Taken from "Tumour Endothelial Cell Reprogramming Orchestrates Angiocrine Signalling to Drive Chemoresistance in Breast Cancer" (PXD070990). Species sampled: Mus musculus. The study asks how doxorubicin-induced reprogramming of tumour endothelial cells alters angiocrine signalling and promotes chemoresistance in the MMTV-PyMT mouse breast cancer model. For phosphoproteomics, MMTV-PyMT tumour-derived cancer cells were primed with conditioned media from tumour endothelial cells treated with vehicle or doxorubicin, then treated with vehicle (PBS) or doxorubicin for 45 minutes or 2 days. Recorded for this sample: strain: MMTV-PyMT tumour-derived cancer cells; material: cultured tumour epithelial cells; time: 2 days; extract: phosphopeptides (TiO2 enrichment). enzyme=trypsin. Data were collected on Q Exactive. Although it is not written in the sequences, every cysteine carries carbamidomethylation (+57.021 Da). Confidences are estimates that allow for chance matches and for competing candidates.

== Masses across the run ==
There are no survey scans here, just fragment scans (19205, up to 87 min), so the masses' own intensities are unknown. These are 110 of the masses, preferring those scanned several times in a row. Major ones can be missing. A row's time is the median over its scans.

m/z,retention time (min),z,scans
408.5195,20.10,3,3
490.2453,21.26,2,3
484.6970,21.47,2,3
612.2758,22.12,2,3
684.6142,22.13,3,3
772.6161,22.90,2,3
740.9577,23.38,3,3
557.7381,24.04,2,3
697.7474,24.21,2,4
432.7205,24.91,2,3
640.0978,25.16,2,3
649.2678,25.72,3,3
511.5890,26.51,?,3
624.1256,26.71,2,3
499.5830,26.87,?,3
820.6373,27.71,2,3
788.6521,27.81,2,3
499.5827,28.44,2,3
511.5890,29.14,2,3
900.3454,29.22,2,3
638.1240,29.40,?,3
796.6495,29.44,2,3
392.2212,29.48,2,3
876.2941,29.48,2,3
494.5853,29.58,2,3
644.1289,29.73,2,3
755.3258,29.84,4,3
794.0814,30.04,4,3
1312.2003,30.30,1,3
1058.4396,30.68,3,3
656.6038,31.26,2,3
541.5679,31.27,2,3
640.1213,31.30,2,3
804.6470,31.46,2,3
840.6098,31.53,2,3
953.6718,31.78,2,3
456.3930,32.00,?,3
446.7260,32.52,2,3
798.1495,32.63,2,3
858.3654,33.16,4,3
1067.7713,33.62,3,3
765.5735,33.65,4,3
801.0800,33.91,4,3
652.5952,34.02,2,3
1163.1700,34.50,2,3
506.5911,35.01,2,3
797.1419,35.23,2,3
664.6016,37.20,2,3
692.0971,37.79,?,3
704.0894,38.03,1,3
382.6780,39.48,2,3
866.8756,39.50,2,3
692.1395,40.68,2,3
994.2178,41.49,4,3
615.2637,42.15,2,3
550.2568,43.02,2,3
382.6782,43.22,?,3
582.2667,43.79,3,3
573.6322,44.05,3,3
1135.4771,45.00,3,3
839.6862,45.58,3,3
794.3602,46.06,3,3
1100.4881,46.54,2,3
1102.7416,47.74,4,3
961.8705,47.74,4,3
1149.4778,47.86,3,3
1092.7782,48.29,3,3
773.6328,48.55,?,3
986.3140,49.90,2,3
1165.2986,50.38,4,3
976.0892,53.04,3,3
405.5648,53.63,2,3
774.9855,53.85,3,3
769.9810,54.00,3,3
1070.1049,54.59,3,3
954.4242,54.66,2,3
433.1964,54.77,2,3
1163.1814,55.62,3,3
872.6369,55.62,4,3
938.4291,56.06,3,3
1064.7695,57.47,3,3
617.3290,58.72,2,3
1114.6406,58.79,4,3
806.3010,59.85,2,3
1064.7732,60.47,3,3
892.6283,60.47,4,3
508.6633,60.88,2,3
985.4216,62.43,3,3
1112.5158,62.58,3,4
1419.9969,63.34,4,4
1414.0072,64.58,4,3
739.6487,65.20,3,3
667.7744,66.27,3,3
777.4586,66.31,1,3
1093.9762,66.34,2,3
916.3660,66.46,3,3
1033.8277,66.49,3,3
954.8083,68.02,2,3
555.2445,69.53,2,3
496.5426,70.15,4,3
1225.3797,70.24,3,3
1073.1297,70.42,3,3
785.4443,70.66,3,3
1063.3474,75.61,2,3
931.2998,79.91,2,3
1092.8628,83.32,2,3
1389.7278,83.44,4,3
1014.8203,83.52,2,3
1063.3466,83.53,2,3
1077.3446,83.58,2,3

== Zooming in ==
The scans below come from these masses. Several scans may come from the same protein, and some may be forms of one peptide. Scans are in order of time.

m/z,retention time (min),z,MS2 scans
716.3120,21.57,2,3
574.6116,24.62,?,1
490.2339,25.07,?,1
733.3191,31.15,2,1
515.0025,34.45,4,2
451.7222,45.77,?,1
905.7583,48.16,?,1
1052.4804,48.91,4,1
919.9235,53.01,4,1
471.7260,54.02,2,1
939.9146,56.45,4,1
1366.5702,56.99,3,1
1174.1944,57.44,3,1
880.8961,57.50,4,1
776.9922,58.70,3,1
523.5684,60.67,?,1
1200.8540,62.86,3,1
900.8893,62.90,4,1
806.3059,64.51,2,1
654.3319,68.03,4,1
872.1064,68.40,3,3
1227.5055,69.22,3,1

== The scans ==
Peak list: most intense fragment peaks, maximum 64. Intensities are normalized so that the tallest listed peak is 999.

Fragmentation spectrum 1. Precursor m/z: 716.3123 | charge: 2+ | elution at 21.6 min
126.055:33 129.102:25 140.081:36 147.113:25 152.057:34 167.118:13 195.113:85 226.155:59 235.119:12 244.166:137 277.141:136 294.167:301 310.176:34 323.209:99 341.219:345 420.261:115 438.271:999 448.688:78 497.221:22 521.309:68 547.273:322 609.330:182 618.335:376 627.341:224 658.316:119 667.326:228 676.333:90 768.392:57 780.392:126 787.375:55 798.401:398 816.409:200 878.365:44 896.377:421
Proposed peptide: HRPSS[+79.9663]PAT[+79.9663]PPPK - moderate, 80%; HRPS[+79.9663]SPAT[+79.9663]PPPK - very weak, 20%
Same sequence; the site is what is uncertain.
Protein: Serine/arginine repetitive matrix protein 1 (Srrm1, Q52KI8)
Peak identities, taking the likeliest candidate: 129.102 is y(1)-H2O, 147.113 is y(1), 167.118 is int. PP-CO, 195.113 is int. PP, 226.155 is y(2)-H2O, 244.166 is y(2), 277.141 is b(2)-NH3, 294.167 is b(2), 323.209 is y(3)-H2O, 341.219 is y(3), 420.261 is y(4)-H2O, 438.271 is y(4), 448.688 is b(8)-H3PO4²⁺, 497.221 is b(9)-H3PO4²⁺, 521.309 is y(5)-H3PO4, 547.273 is b(5)-H3PO4, 667.326 is precursor-H3PO4²⁺, 787.375 is y(7), 896.377 is b(8)-H3PO4

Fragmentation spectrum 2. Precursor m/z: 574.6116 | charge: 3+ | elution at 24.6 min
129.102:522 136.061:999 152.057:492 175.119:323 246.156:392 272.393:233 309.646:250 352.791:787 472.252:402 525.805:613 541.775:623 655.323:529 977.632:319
Proposed peptide: KKEPAISSQNS[+79.9663]PEAR - strong, 90%
Protein: Transcription elongation factor A protein 1 (Tcea1, P10711)
Peak identities: 129.102 is b(2)²⁺, 175.119 is y(1), 246.156 is y(2), 472.252 is y(4), 655.323 is y(6)-H3PO4

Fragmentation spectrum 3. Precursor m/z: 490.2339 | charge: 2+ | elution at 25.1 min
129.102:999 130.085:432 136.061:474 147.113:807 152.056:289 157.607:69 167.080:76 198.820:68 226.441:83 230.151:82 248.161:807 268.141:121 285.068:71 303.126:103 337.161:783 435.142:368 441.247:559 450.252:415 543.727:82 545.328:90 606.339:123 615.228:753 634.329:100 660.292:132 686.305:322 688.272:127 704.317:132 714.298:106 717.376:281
Proposed peptide: [-17.0265]-QRS[+79.9663]PTVTK - very strong, 99%
Protein: Serine/arginine repetitive matrix protein 1 (Srrm1, Q52KI8)
Peak identities: 129.102 is y(1)-H2O, 130.085 is y(1)-NH3, 147.113 is y(1), 230.151 is y(2)-H2O, 248.161 is y(2), 268.141 is b(2), 337.161 is b(3)-H3PO4, 435.142 is b(3), 441.247 is precursor-H3PO4²⁺, 545.328 is y(5), 615.228 is b(5)-H2O, 634.329 is b(6)-H3PO4, 714.298 is b(6)-H2O

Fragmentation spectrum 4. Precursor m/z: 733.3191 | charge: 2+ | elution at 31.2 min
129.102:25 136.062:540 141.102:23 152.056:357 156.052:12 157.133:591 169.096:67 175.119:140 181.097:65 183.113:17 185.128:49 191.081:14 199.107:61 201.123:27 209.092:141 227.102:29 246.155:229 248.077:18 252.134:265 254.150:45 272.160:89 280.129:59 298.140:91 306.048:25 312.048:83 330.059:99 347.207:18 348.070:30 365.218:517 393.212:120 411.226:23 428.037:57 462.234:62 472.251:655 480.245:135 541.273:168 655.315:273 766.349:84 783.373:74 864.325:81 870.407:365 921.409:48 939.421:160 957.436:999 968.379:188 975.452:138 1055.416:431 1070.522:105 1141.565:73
Compared with scan 2, the neutral mass is about 256.19 Da lighter. Recurring here: that scan's y(1), y(2) and y(4).
Proposed peptide: EPAISSQNS[+79.9663]PEAR - very strong, 99%
Protein: Transcription elongation factor A protein 1 (Tcea1, P10711)
Peak identities: 141.102 is int. PA-CO, 157.133 is int. AI-CO, 169.096 is int. PA, 175.119 is y(1), 183.113 is int. IS-H2O, 185.128 is int. AI, 199.107 is a(2), 201.123 is int. IS, 209.092 is b(2)-H2O, 227.102 is b(2), 246.155 is y(2), 254.150 is int. AIS-H2O, 272.160 is int. AIS, 280.129 is b(3)-H2O, 298.140 is b(3), 393.212 is b(4)-H2O, 411.226 is b(4), 472.251 is y(4), 480.245 is b(5)-H2O, 541.273 is y(5)-H3PO4, 655.315 is y(6)-H3PO4, 783.373 is y(7)-H3PO4, 864.325 is y(7)-NH3, 870.407 is y(8)-H3PO4, 957.436 is y(9)-H3PO4, 968.379 is y(8), 1055.416 is y(9), 1070.522 is y(10)-H3PO4, 1141.565 is y(11)-H3PO4

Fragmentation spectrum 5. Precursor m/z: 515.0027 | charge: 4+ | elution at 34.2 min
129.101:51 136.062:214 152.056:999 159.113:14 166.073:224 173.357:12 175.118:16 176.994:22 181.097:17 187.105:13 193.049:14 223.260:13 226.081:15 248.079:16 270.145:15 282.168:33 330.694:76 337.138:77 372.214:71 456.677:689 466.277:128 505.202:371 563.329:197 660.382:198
Proposed peptide: RRS[+79.9663]PS[+79.9663]PAPPPPPPPPPPR - strong, 90%
Protein: Serine/arginine repetitive matrix protein 1 (Srrm1, Q52KI8)
Peak identities: 175.118 is y(1), 282.168 is y(5)²⁺, 330.694 is y(6)²⁺, 337.138 is b(8)³⁺, 456.677 is b(7)²⁺, 466.277 is y(4), 505.202 is b(8)²⁺, 563.329 is y(5), 660.382 is y(6)

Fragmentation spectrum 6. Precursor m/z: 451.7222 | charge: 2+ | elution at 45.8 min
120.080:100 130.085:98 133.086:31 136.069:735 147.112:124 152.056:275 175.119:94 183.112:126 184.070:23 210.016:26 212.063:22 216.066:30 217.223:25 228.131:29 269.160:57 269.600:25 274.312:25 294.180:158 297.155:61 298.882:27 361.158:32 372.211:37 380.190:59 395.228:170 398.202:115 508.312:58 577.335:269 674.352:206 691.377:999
Proposed peptide: INS[+79.9663]LTFK - very strong, 99%
Protein: Dedicator of cytokinesis protein 6 (Dock6, Q8VDR9)
Peak identities: 120.080 is imm(F), 130.085 is y(1)-NH3, 147.112 is y(1), 228.131 is b(2), 294.180 is y(2), 297.155 is b(3)-H3PO4, 395.228 is y(3), 508.312 is y(4), 577.335 is y(5)-H3PO4, 691.377 is y(6)-H3PO4

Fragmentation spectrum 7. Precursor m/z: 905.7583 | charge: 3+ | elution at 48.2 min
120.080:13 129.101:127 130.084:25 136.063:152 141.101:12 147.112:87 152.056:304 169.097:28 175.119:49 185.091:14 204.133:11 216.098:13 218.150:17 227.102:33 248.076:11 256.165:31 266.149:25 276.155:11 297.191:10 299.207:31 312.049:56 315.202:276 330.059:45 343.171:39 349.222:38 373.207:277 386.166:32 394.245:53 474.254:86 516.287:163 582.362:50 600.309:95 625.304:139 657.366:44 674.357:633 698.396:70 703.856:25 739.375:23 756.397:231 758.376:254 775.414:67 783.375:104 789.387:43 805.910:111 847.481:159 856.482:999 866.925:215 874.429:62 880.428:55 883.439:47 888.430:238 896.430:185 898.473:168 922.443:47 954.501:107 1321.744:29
Proposed peptide: KPPAPPS[+79.9663]PVQSQSPSTNWS[+79.9663]PAVPAK - very weak, 35%; KPPAPPSPVQSQS[+79.9663]PSTNWS[+79.9663]PAVPAK - very weak, 30%; KPPAPPS[+79.9663]PVQSQS[+79.9663]PSTNWSPAVPAK - very weak, 5%; anything else - very weak, 30%
Same sequence; the site is what is uncertain.
Protein: Serine/arginine repetitive matrix protein 1 (Srrm1, Q52KI8), if the peptide is right
Peak identities, taking the likeliest candidate: 129.101 is y(1)-H2O, 147.112 is y(1), 218.150 is y(2), 297.191 is y(3)-H2O, 315.202 is y(3), 394.245 is b(4), 582.362 is y(6), 657.366 is b(7)-H3PO4, 783.375 is b(15)²⁺, 883.439 is y(17)-H3PO4²⁺

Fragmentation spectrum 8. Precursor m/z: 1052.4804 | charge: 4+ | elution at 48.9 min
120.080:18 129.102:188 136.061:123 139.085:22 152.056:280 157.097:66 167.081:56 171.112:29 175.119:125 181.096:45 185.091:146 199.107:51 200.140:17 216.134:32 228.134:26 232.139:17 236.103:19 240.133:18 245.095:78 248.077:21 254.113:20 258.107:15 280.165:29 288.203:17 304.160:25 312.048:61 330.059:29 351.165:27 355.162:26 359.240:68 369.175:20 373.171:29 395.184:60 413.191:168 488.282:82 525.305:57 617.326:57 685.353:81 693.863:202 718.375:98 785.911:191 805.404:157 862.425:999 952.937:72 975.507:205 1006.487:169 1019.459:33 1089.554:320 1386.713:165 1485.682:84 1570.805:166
Proposed peptide: FQHPNTDM[+15.9949]LQEKPSS[+79.9663]PSPM[+15.9949]PSSTPSPSLNLGSTEEAIR - very weak, 30%; FQHPNTDM[+15.9949]LQEKPSSPS[+79.9663]PM[+15.9949]PSSTPSPSLNLGSTEEAIR - very weak, 30%; FQHPNTDM[+15.9949]LQEKPSSPSPM[+15.9949]PS[+79.9663]STPSPSLNLGSTEEAIR - very weak, 10%; FQHPNTDM[+15.9949]LQEKPS[+79.9663]SPSPM[+15.9949]PSSTPSPSLNLGSTEEAIR - very weak, 10%; anything else - very weak, 20%
Same sequence; the site is what is uncertain.
Protein: Caveolae-associated protein 2 (Cavin2, Q63918), if the peptide is right
Peak identities, taking the likeliest candidate: 120.080 is imm(F), 157.097 is int. PS-CO, 167.081 is int. PS-H2O, 171.112 is int. LG, 175.119 is y(1), 181.096 is int. TP-H2O, 185.091 is int. PS, 199.107 is int. TP, 200.140 is int. LN-CO, 228.134 is int. LN, 245.095 is int. PM[+15.9949], 258.107 is int. QE, 288.203 is y(2), 359.240 is y(3), 369.175 is int. PSPS, 373.171 is int. PSST, 395.184 is b(3)-H2O, 413.191 is b(3), 488.282 is y(4), 525.305 is int. PSLNL, 617.326 is y(5), 685.353 is y(13)-NH3²⁺, 693.863 is y(13)²⁺, 718.375 is y(6), 785.911 is y(15)²⁺, 805.404 is y(7), 862.425 is y(8), 975.507 is y(9), 1089.554 is y(10), 1386.713 is y(13), 1485.682 is b(12), 1570.805 is y(15)

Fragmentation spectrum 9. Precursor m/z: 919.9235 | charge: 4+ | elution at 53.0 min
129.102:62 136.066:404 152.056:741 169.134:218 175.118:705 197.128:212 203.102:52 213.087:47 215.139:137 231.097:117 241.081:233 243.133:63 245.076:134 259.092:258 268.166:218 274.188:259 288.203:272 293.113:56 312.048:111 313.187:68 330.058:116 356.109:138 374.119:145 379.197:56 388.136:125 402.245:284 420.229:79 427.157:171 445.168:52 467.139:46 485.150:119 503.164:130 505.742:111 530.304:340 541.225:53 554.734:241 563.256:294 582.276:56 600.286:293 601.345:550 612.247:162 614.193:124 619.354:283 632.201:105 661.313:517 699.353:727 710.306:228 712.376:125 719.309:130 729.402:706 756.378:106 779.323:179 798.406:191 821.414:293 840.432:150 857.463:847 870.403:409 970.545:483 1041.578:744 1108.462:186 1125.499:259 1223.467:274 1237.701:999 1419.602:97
Proposed peptide: RGNNSAVGS[+79.9663]NADLTIEEDEEEEPVALQQAQQVR - very strong, 99%
Protein: Caveolae-associated protein 2 (Cavin2, Q63918)
Peak identities: 169.134 is int. PV-CO, 175.118 is y(1), 197.128 is int. PV, 215.139 is int. LT, 231.097 is int. EE-CO, 241.081 is int. EE-H2O, 243.133 is int. IE, 245.076 is int. ED, 259.092 is int. EE, 268.166 is int. PVA, 274.188 is y(2), 313.187 is int. ALQ, 356.109 is int. EED-H2O, 374.119 is int. EED, 388.136 is int. EEE, 402.245 is y(3), 503.164 is int. EEDE, 505.742 is b(11)-H3PO4²⁺, 530.304 is y(4), 554.734 is b(11)²⁺, 563.256 is b(12)-H3PO4²⁺, 582.276 is b(6)-H2O, 600.286 is b(6), 601.345 is y(5), 612.247 is b(12)²⁺, 619.354 is y(11)²⁺, 699.353 is b(7), 710.306 is b(14)-H2O²⁺, 712.376 is y(6)-NH3, 719.309 is b(14)²⁺, 729.402 is y(6), 756.378 is b(8), 840.432 is y(7)-NH3, 857.463 is y(7), 970.545 is y(8), 1041.578 is y(9), 1108.462 is b(11), 1125.499 is b(12)-H3PO4, 1223.467 is b(12), 1237.701 is y(11), 1419.602 is b(14)-H2O

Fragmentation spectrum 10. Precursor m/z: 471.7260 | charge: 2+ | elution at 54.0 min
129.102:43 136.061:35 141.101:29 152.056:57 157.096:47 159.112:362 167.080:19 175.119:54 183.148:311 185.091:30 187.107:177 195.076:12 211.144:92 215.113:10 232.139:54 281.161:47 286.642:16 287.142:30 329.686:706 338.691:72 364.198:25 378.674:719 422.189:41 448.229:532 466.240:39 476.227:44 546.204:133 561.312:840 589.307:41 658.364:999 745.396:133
Proposed peptide: VSPLS[+79.9663]FGR - very strong, 99%
Protein: Caveolae-associated protein 2 (Cavin2, Q63918)
Peak identities: 157.096 is int. SP-CO, 159.112 is a(2), 167.080 is int. SP-H2O, 175.119 is y(1), 183.148 is int. PL-CO, 185.091 is int. SP, 187.107 is b(2), 211.144 is int. PL, 215.113 is y(2)-NH3, 232.139 is y(2), 281.161 is y(5)-H3PO4²⁺, 329.686 is y(6)-H3PO4²⁺, 378.674 is y(6)²⁺, 422.189 is y(7)²⁺, 448.229 is y(4)-H3PO4, 546.204 is y(4), 561.312 is y(5)-H3PO4, 658.364 is y(6)-H3PO4, 745.396 is y(7)-H3PO4

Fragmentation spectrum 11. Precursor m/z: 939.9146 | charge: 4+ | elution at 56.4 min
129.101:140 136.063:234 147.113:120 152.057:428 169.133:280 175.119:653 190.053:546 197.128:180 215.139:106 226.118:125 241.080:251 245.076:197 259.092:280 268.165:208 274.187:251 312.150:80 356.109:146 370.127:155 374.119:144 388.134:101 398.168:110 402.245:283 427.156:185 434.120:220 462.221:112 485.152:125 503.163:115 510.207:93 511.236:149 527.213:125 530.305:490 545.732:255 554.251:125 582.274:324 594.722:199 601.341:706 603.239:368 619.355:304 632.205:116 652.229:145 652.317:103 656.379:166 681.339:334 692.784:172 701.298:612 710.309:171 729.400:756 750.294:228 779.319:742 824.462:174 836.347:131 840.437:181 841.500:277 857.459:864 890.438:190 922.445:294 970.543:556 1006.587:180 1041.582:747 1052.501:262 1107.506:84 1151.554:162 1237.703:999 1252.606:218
Relative to scan 9, this peptide measures about 79.96 Da heavier. Recurring here: that scan's y(4), y(5), y(6), y(7), y(8), y(9), y(11) and y(11)²⁺. Moved by the same mass, divided by the ion's charge: scan 9's b(7) to 779.319, b(8) to 836.347, b(12)²⁺ to 652.229.
Proposed peptide: RGNNS[+79.9663]AVGS[+79.9663]NADLTIEEDEEEEPVALQQAQQVR - very strong, 99%
Protein: Caveolae-associated protein 2 (Cavin2, Q63918)
Peak identities: 169.133 is int. PV-CO, 175.119 is y(1), 197.128 is int. PV, 215.139 is int. LT, 241.080 is int. EE-H2O, 245.076 is int. ED, 259.092 is int. EE, 268.165 is int. PVA, 274.187 is y(2), 356.109 is int. EED-H2O, 370.127 is int. EEE-H2O, 374.119 is int. EED, 388.134 is int. EEE, 402.245 is y(3), 503.163 is int. EEDE, 510.207 is b(10)-H3PO4²⁺, 511.236 is b(5)-H3PO4, 530.305 is y(4), 545.732 is b(11)-H3PO4²⁺, 582.274 is b(6)-H3PO4, 601.341 is y(5), 603.239 is b(12)-H3PO4²⁺, 619.355 is y(11)²⁺, 652.229 is b(12)²⁺, 681.339 is b(7)-H3PO4, 710.309 is b(14)-H3PO4²⁺, 729.400 is y(6), 750.294 is b(14)-H2O²⁺, 779.319 is b(7), 836.347 is b(8), 840.437 is y(7)-NH3, 857.459 is y(7), 970.543 is y(8), 1041.582 is y(9), 1237.703 is y(11)

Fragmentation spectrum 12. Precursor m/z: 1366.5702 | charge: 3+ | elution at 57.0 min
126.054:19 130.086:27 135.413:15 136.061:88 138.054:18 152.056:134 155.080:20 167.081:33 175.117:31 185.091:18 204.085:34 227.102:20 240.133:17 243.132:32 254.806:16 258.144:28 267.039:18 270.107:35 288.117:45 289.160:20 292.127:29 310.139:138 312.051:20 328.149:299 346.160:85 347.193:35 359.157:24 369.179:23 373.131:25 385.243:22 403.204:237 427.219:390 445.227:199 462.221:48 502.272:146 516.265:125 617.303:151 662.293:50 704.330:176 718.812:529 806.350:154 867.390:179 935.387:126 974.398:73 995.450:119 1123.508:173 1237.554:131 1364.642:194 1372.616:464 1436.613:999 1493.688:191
Proposed peptide: LEDQMQEDREEGSFTEGLS[+79.9663]EASLPSGLM[+15.9949]EGSAEDAEK - very weak, 20%; LEDQMQEDREEGS[+79.9663]FTEGLSEASLPSGLM[+15.9949]EGSAEDAEK - very weak, 15%; LEDQMQEDREEGSFTEGLSEAS[+79.9663]LPSGLM[+15.9949]EGSAEDAEK - very weak, 10%; LEDQMQEDREEGSFT[+79.9663]EGLSEASLPSGLM[+15.9949]EGSAEDAEK - very weak, 10%; anything else - weak, 45%
Same sequence; the site is what is uncertain.
Protein: Caveolae-associated protein 2 (Cavin2, Q63918), if the peptide is right
Peak identities, taking the likeliest candidate: 130.086 is y(1)-NH3, 243.132 is b(2), 258.144 is y(2)-H2O, 270.107 is int. TEG-H2O, 288.117 is int. TEG, 292.127 is int. GSF, 347.193 is y(3), 373.131 is int. EDQ, 462.221 is y(4), 662.293 is y(6), 718.812 is y(14)²⁺, 806.350 is y(8), 935.387 is y(9), 1372.616 is y(14)-CH4SO, 1436.613 is y(14)

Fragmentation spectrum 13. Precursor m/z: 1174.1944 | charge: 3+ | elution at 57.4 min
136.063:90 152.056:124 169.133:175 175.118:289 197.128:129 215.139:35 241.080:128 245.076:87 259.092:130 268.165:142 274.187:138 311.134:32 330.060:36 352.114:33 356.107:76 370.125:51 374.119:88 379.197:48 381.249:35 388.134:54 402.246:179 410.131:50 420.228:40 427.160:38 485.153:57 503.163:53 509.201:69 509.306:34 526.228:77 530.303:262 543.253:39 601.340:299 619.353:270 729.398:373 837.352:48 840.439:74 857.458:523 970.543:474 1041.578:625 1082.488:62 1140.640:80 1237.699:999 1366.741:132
Compared with scan 9, this peptide measures about 156.10 Da lighter. The peaks in common include that scan's y(4), y(5), y(6), y(7), y(8), y(9), y(11) and y(11)²⁺. Moved by the same mass: scan 9's b(7) to 543.253 (b(6) here).
Proposed peptide: GNNSAVGS[+79.9663]NADLTIEEDEEEEPVALQQAQQVR - moderate, 75%; GNNSAVGSNADLT[+79.9663]IEEDEEEEPVALQQAQQVR - very weak, 10%; GNNS[+79.9663]AVGSNADLTIEEDEEEEPVALQQAQQVR - very weak, 5%
Same sequence; the site is what is uncertain.
Protein: Caveolae-associated protein 2 (Cavin2, Q63918)
Peak identities, taking the likeliest candidate: 169.133 is int. PV-CO, 175.118 is y(1), 197.128 is int. PV, 215.139 is int. LT, 241.080 is int. EE-H2O, 245.076 is int. ED, 259.092 is int. EE, 268.165 is int. PVA, 274.187 is y(2), 356.107 is int. EED-H2O, 370.125 is int. EEE-H2O, 374.119 is int. EED, 381.249 is int. PVAL, 388.134 is int. EEE, 402.246 is y(3), 427.160 is b(5)-NH3, 503.163 is int. EEDE, 509.306 is int. PVALQ, 526.228 is b(6)-NH3, 530.303 is y(4), 543.253 is b(6), 601.340 is y(5), 619.353 is y(11)²⁺, 729.398 is y(6), 857.458 is y(7), 970.543 is y(8), 1041.578 is y(9), 1082.488 is b(12)-H3PO4, 1140.640 is y(10), 1237.699 is y(11), 1366.741 is y(12)

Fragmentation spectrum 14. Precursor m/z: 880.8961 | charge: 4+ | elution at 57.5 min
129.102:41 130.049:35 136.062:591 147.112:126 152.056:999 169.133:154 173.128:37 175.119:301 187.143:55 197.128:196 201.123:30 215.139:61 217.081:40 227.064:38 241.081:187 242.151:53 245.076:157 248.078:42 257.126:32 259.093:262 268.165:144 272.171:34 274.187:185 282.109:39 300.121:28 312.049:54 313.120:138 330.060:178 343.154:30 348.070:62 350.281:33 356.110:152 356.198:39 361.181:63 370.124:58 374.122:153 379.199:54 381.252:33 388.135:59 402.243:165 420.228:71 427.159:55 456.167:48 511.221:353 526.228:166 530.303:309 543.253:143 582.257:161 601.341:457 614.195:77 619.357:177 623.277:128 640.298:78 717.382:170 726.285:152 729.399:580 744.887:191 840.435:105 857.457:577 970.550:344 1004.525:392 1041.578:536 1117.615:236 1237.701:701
Proposed peptide: GNNSAVGS[+79.9663]NADLTIEEDEEEEPVALQQAQQVR - weak, 50%; GNNSAVGSNADLT[+79.9663]IEEDEEEEPVALQQAQQVR - very weak, 25%; GNNS[+79.9663]AVGSNADLTIEEDEEEEPVALQQAQQVR - very weak, 15%
Same sequence; the site is what is uncertain.
Protein: Caveolae-associated protein 2 (Cavin2, Q63918)
Peak identities, taking the likeliest candidate: 169.133 is int. PV-CO, 175.119 is y(1), 187.143 is int. LT-CO, 197.128 is int. PV, 215.139 is int. LT, 217.081 is int. ED-CO, 227.064 is int. ED-H2O, 241.081 is int. EE-H2O, 242.151 is int. LQ, 245.076 is int. ED, 257.126 is int. QQ, 259.093 is int. EE, 268.165 is int. PVA, 274.187 is y(2), 356.110 is int. EED-H2O, 370.124 is int. EEE-H2O, 374.122 is int. EED, 381.252 is int. PVAL, 388.135 is int. EEE, 402.243 is y(3), 427.159 is b(5)-NH3, 526.228 is b(6)-NH3, 530.303 is y(4), 543.253 is b(6), 582.257 is b(7)-H2O, 601.341 is y(5), 619.357 is y(11)²⁺, 729.399 is y(6), 840.435 is y(7)-NH3, 857.457 is y(7), 970.550 is y(8), 1041.578 is y(9), 1237.701 is y(11)

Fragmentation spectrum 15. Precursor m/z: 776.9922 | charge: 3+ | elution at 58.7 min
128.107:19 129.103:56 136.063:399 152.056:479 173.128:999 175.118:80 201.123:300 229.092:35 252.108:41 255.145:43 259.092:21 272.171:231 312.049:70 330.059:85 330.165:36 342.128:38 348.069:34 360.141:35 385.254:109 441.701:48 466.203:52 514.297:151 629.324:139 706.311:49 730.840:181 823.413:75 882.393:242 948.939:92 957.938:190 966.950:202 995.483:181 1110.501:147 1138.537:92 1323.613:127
Proposed peptide: SLEETLHNVDLS[+79.9663]S[+79.9663]DDELPR - strong, 85%; anything else - very weak, 15%
Protein: Caveolae-associated protein 2 (Cavin2, Q63918)
Peak identities: 173.128 is a(2), 175.118 is y(1), 201.123 is b(2), 252.108 is int. HN, 255.145 is y(2)-NH3, 259.092 is int. EE, 272.171 is y(2), 330.165 is b(3), 342.128 is int. EET-H2O, 360.141 is int. EET, 385.254 is y(3), 466.203 is int. HNVD, 514.297 is y(4), 629.324 is y(5), 1138.537 is b(10)

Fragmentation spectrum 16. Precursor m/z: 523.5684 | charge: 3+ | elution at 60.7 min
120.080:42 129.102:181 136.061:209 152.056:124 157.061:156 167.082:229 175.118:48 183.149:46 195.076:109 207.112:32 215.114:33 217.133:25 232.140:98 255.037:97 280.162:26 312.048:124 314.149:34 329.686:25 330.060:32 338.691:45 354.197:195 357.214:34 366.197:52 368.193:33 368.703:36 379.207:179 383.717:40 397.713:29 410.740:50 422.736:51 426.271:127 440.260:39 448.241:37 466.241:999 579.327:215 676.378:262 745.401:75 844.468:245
Proposed peptide: SS[+79.9663]PFKVS[+79.9663]PLSFGR - moderate, 80%; S[+79.9663]SPFKVS[+79.9663]PLSFGR - very weak, 15%
Same sequence; the site is what is uncertain.
Protein: Caveolae-associated protein 2 (Cavin2, Q63918)
Peak identities, taking the likeliest candidate: 120.080 is imm(F), 157.061 is b(2)-H3PO4, 175.118 is y(1), 215.114 is y(2)-NH3, 232.140 is y(2), 255.037 is b(2), 329.686 is y(6)-H2O²⁺, 338.691 is y(6)²⁺, 379.207 is y(3), 422.736 is y(8)-H3PO4²⁺, 466.241 is y(4), 579.327 is y(5), 676.378 is y(6), 745.401 is y(7)-H3PO4, 844.468 is y(8)-H3PO4

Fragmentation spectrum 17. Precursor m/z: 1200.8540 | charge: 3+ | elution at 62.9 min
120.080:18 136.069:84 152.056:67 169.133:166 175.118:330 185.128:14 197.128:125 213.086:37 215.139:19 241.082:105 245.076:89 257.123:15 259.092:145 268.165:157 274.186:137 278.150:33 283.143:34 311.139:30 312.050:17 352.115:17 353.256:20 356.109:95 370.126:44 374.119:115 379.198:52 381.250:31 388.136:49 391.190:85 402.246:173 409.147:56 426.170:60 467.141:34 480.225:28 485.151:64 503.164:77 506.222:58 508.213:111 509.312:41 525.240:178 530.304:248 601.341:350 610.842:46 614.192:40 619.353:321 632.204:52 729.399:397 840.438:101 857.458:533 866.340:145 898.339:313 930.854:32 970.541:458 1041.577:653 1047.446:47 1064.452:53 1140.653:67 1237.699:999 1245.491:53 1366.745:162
Proposed peptide: GNNS[+79.9663]AVGSNADLT[+79.9663]IEEDEEEEPVALQQAQQVR - weak, 45%; GNNS[+79.9663]AVGS[+79.9663]NADLTIEEDEEEEPVALQQAQQVR - weak, 40%; anything else - very weak, 15%
Same sequence; the site is what is uncertain.
Protein: Caveolae-associated protein 2 (Cavin2, Q63918)
Peak identities, taking the likeliest candidate: 169.133 is int. PV-CO, 175.118 is y(1), 185.128 is int. AL, 197.128 is int. PV, 241.082 is int. EE-H2O, 245.076 is int. ED, 257.123 is int. QQ, 259.092 is int. EE, 268.165 is int. PVA, 274.186 is y(2), 356.109 is int. EED-H2O, 370.126 is int. EEE-H2O, 374.119 is int. EED, 381.250 is int. PVAL, 388.136 is int. EEE, 402.246 is y(3), 426.170 is b(5)-H3PO4, 503.164 is int. EEDE, 525.240 is b(6)-H3PO4, 530.304 is y(4), 601.341 is y(5), 610.842 is y(11)-NH3²⁺, 619.353 is y(11)²⁺, 729.399 is y(6), 840.438 is y(7)-NH3, 857.458 is y(7), 970.541 is y(8), 1041.577 is y(9), 1140.653 is y(10), 1237.699 is y(11), 1366.745 is y(12)

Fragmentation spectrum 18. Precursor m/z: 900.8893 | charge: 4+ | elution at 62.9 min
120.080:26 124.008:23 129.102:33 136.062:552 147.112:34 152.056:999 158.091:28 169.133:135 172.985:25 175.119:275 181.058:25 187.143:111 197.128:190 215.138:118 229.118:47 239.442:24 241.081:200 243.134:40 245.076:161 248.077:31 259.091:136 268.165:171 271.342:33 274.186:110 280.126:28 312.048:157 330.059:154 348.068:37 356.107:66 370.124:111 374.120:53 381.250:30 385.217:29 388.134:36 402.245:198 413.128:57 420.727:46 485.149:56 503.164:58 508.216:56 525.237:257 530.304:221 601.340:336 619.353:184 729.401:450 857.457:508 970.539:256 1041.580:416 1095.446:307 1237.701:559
Compared with scan 9, this peptide measures about 76.14 Da lighter. Shared peaks include scan 9's y(4), y(5), y(6), y(7), y(8), y(9), y(11) and y(11)²⁺.
Proposed peptide: GNNS[+79.9663]AVGS[+79.9663]NADLTIEEDEEEEPVALQQAQQVR - weak, 50%; GNNS[+79.9663]AVGSNADLT[+79.9663]IEEDEEEEPVALQQAQQVR - very weak, 35%; anything else - very weak, 15%
Same sequence; the site is what is uncertain.
Protein: Caveolae-associated protein 2 (Cavin2, Q63918)
Peak identities, taking the likeliest candidate: 158.091 is y(1)-NH3, 169.133 is int. PV-CO, 175.119 is y(1), 187.143 is int. LT-CO, 197.128 is int. PV, 215.138 is int. LT, 229.118 is int. DL, 241.081 is int. EE-H2O, 243.134 is int. IE, 245.076 is int. ED, 259.091 is int. EE, 268.165 is int. PVA, 274.186 is y(2), 356.107 is int. EED-H2O, 370.124 is int. EEE-H2O, 374.120 is int. EED, 381.250 is int. PVAL, 385.217 is y(3)-NH3, 388.134 is int. EEE, 402.245 is y(3), 503.164 is int. EEDE, 525.237 is b(6)-H3PO4, 530.304 is y(4), 601.340 is y(5), 619.353 is y(11)²⁺, 729.401 is y(6), 857.457 is y(7), 970.539 is y(8), 1041.580 is y(9), 1237.701 is y(11)

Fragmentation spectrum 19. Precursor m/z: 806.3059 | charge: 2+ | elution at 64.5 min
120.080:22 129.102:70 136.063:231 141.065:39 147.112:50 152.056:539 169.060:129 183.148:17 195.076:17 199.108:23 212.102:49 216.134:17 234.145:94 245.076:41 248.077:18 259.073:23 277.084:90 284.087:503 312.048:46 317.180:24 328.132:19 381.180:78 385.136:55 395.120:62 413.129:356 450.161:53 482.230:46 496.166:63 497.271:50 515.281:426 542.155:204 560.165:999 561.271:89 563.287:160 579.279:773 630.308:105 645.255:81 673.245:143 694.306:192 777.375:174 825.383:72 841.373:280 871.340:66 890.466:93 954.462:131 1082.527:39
Proposed peptide: no peptide assigned

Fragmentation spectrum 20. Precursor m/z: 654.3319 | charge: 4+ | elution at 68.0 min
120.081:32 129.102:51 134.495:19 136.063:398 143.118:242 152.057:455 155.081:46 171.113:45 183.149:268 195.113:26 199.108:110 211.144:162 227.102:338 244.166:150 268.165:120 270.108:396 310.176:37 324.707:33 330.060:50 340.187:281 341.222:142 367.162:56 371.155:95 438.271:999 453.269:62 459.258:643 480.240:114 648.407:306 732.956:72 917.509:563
Proposed peptide: GIPLPTGDTS[+79.9663]PEPELLPGDPLPPPK - moderate, 75%; GIPLPTGDT[+79.9663]SPEPELLPGDPLPPPK - very weak, 10%; GIPLPT[+79.9663]GDTSPEPELLPGDPLPPPK - very weak, 5%
Same sequence; the site is what is uncertain.
Protein: Eukaryotic translation initiation factor 3 subunit G (Eif3g, Q9Z1D1)
Peak identities, taking the likeliest candidate: 129.102 is y(1)-H2O, 143.118 is a(2), 155.081 is int. PG, 171.113 is b(2), 183.149 is int. IP-CO, 195.113 is int. PP, 199.108 is int. PT, 211.144 is int. IP, 227.102 is int. PE, 244.166 is y(2), 268.165 is b(3), 270.108 is int. PGD, 324.707 is y(6)²⁺, 340.187 is int. PEL, 341.222 is y(3), 367.162 is int. PGDP, 371.155 is int. PTGD, 438.271 is y(4), 453.269 is int. PELL, 459.258 is y(9)²⁺, 648.407 is y(6), 917.509 is y(9)

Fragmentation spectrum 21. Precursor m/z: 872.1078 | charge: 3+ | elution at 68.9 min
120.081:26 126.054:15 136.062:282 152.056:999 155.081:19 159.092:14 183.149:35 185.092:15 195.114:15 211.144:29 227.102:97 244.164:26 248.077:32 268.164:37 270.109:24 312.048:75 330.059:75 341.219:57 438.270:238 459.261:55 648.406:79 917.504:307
Proposed peptide: GIPLPTGDTS[+79.9663]PEPELLPGDPLPPPK - moderate, 75%; GIPLPTGDT[+79.9663]SPEPELLPGDPLPPPK - very weak, 10%; GIPLPT[+79.9663]GDTSPEPELLPGDPLPPPK - very weak, 5%
Same sequence; the site is what is uncertain.
Protein: Eukaryotic translation initiation factor 3 subunit G (Eif3g, Q9Z1D1)
Peak identities, taking the likeliest candidate: 244.164 is y(2), 268.164 is b(3), 270.109 is int. PGD, 341.219 is y(3), 438.270 is y(4), 459.261 is y(9)²⁺, 648.406 is y(6), 917.504 is y(9)

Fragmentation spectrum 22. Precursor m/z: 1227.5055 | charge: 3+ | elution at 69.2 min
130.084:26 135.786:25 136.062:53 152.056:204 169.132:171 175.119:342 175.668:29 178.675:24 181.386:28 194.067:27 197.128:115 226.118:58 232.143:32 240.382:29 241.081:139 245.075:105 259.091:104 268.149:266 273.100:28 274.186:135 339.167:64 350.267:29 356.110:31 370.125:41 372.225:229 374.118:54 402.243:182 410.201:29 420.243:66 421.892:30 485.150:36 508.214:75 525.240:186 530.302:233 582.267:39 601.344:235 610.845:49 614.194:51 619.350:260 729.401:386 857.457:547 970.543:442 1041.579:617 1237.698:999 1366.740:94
Compared with scan 9, this peptide measures about 3.83 Da heavier. Recurring here: that scan's y(4), y(5), y(6), y(7), y(8), y(9), y(11) and y(11)²⁺.
Proposed peptide: GNNS[+79.9663]AVGS[+79.9663]NADLT[+79.9663]IEEDEEEEPVALQQAQQVR - strong, 85%; anything else - very weak, 15%
Protein: Caveolae-associated protein 2 (Cavin2, Q63918)
Peak identities: 169.132 is int. PV-CO, 175.119 is y(1), 197.128 is int. PV, 241.081 is int. EE-H2O, 245.075 is int. ED, 259.091 is int. EE, 274.186 is y(2), 356.110 is int. EED-H2O, 374.118 is int. EED, 402.243 is y(3), 525.240 is b(6)-H3PO4, 530.302 is y(4), 582.267 is b(7)-H3PO4, 601.344 is y(5), 610.845 is y(11)-NH3²⁺, 619.350 is y(11)²⁺, 729.401 is y(6), 857.457 is y(7), 970.543 is y(8), 1041.579 is y(9), 1237.698 is y(11), 1366.740 is y(12)

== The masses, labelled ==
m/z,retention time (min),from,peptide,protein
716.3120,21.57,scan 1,HRPSS[+79.9663]PAT[+79.9663]PPPK (site uncertain),Srrm1
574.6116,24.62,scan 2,KKEPAISSQNS[+79.9663]PEAR,Tcea1
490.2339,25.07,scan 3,[-17.0265]-QRS[+79.9663]PTVTK,Srrm1
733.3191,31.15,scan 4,EPAISSQNS[+79.9663]PEAR,Tcea1
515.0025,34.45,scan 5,RRS[+79.9663]PS[+79.9663]PAPPPPPPPPPPR,Srrm1
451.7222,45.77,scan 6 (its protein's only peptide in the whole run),INS[+79.9663]LTFK,Dock6 (rests on one peptide)
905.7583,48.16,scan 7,KPPAPPS[+79.9663]PVQSQSPSTNWS[+79.9663]PAVPAK (only a guess),"Srrm1, if the peptide is right"
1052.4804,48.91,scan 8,FQHPNTDM[+15.9949]LQEKPSS[+79.9663]PSPM[+15.9949]PSSTPSPSLNLGSTEEAIR (only a guess),"Cavin2, if the peptide is right"
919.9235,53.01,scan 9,RGNNSAVGS[+79.9663]NADLTIEEDEEEEPVALQQAQQVR,Cavin2
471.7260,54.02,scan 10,VSPLS[+79.9663]FGR,Cavin2
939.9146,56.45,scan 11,RGNNS[+79.9663]AVGS[+79.9663]NADLTIEEDEEEEPVALQQAQQVR,Cavin2
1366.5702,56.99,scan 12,LEDQMQEDREEGSFTEGLS[+79.9663]EASLPSGLM[+15.9949]EGSAEDAEK (only a guess),"Cavin2, if the peptide is right"
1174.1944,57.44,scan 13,GNNSAVGS[+79.9663]NADLTIEEDEEEEPVALQQAQQVR (site uncertain),Cavin2
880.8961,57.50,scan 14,GNNSAVGS[+79.9663]NADLTIEEDEEEEPVALQQAQQVR (site uncertain),Cavin2
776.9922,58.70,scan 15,SLEETLHNVDLS[+79.9663]S[+79.9663]DDELPR,Cavin2
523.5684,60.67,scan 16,SS[+79.9663]PFKVS[+79.9663]PLSFGR (site uncertain),Cavin2
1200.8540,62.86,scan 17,GNNS[+79.9663]AVGSNADLT[+79.9663]IEEDEEEEPVALQQAQQVR (site uncertain),Cavin2
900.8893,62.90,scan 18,GNNS[+79.9663]AVGS[+79.9663]NADLTIEEDEEEEPVALQQAQQVR (site uncertain),Cavin2
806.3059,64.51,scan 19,unassigned,-
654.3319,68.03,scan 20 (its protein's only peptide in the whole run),GIPLPTGDTS[+79.9663]PEPELLPGDPLPPPK (site uncertain),Eif3g (rests on one peptide)
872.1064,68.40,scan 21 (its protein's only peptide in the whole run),GIPLPTGDTS[+79.9663]PEPELLPGDPLPPPK (site uncertain),Eif3g (rests on one peptide)
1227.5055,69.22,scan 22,GNNS[+79.9663]AVGS[+79.9663]NADLT[+79.9663]IEEDEEEEPVALQQAQQVR,Cavin2

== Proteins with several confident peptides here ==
- Scans 1, 3 and 5: 3 peptides of Serine/arginine repetitive matrix protein 1 (Srrm1, Q52KI8). These scans cover residues 397-408, 570-587 and 662-669 of its 946 residues. Scan 7 may belong here too.
- Scans 2 and 4: 2 peptides of Transcription elongation factor A protein 1 (Tcea1, P10711). These scans cover residues 90-104 of its 301 residues.
- Scans 9, 10, 11, 13, 14, 15, 16, 17, 18 and 22: 5 peptides of Caveolae-associated protein 2 (Cavin2, Q63918). These scans cover residues 192-210, 287-299 and 355-387 of its 418 residues. Scans 8 and 12 may belong here too.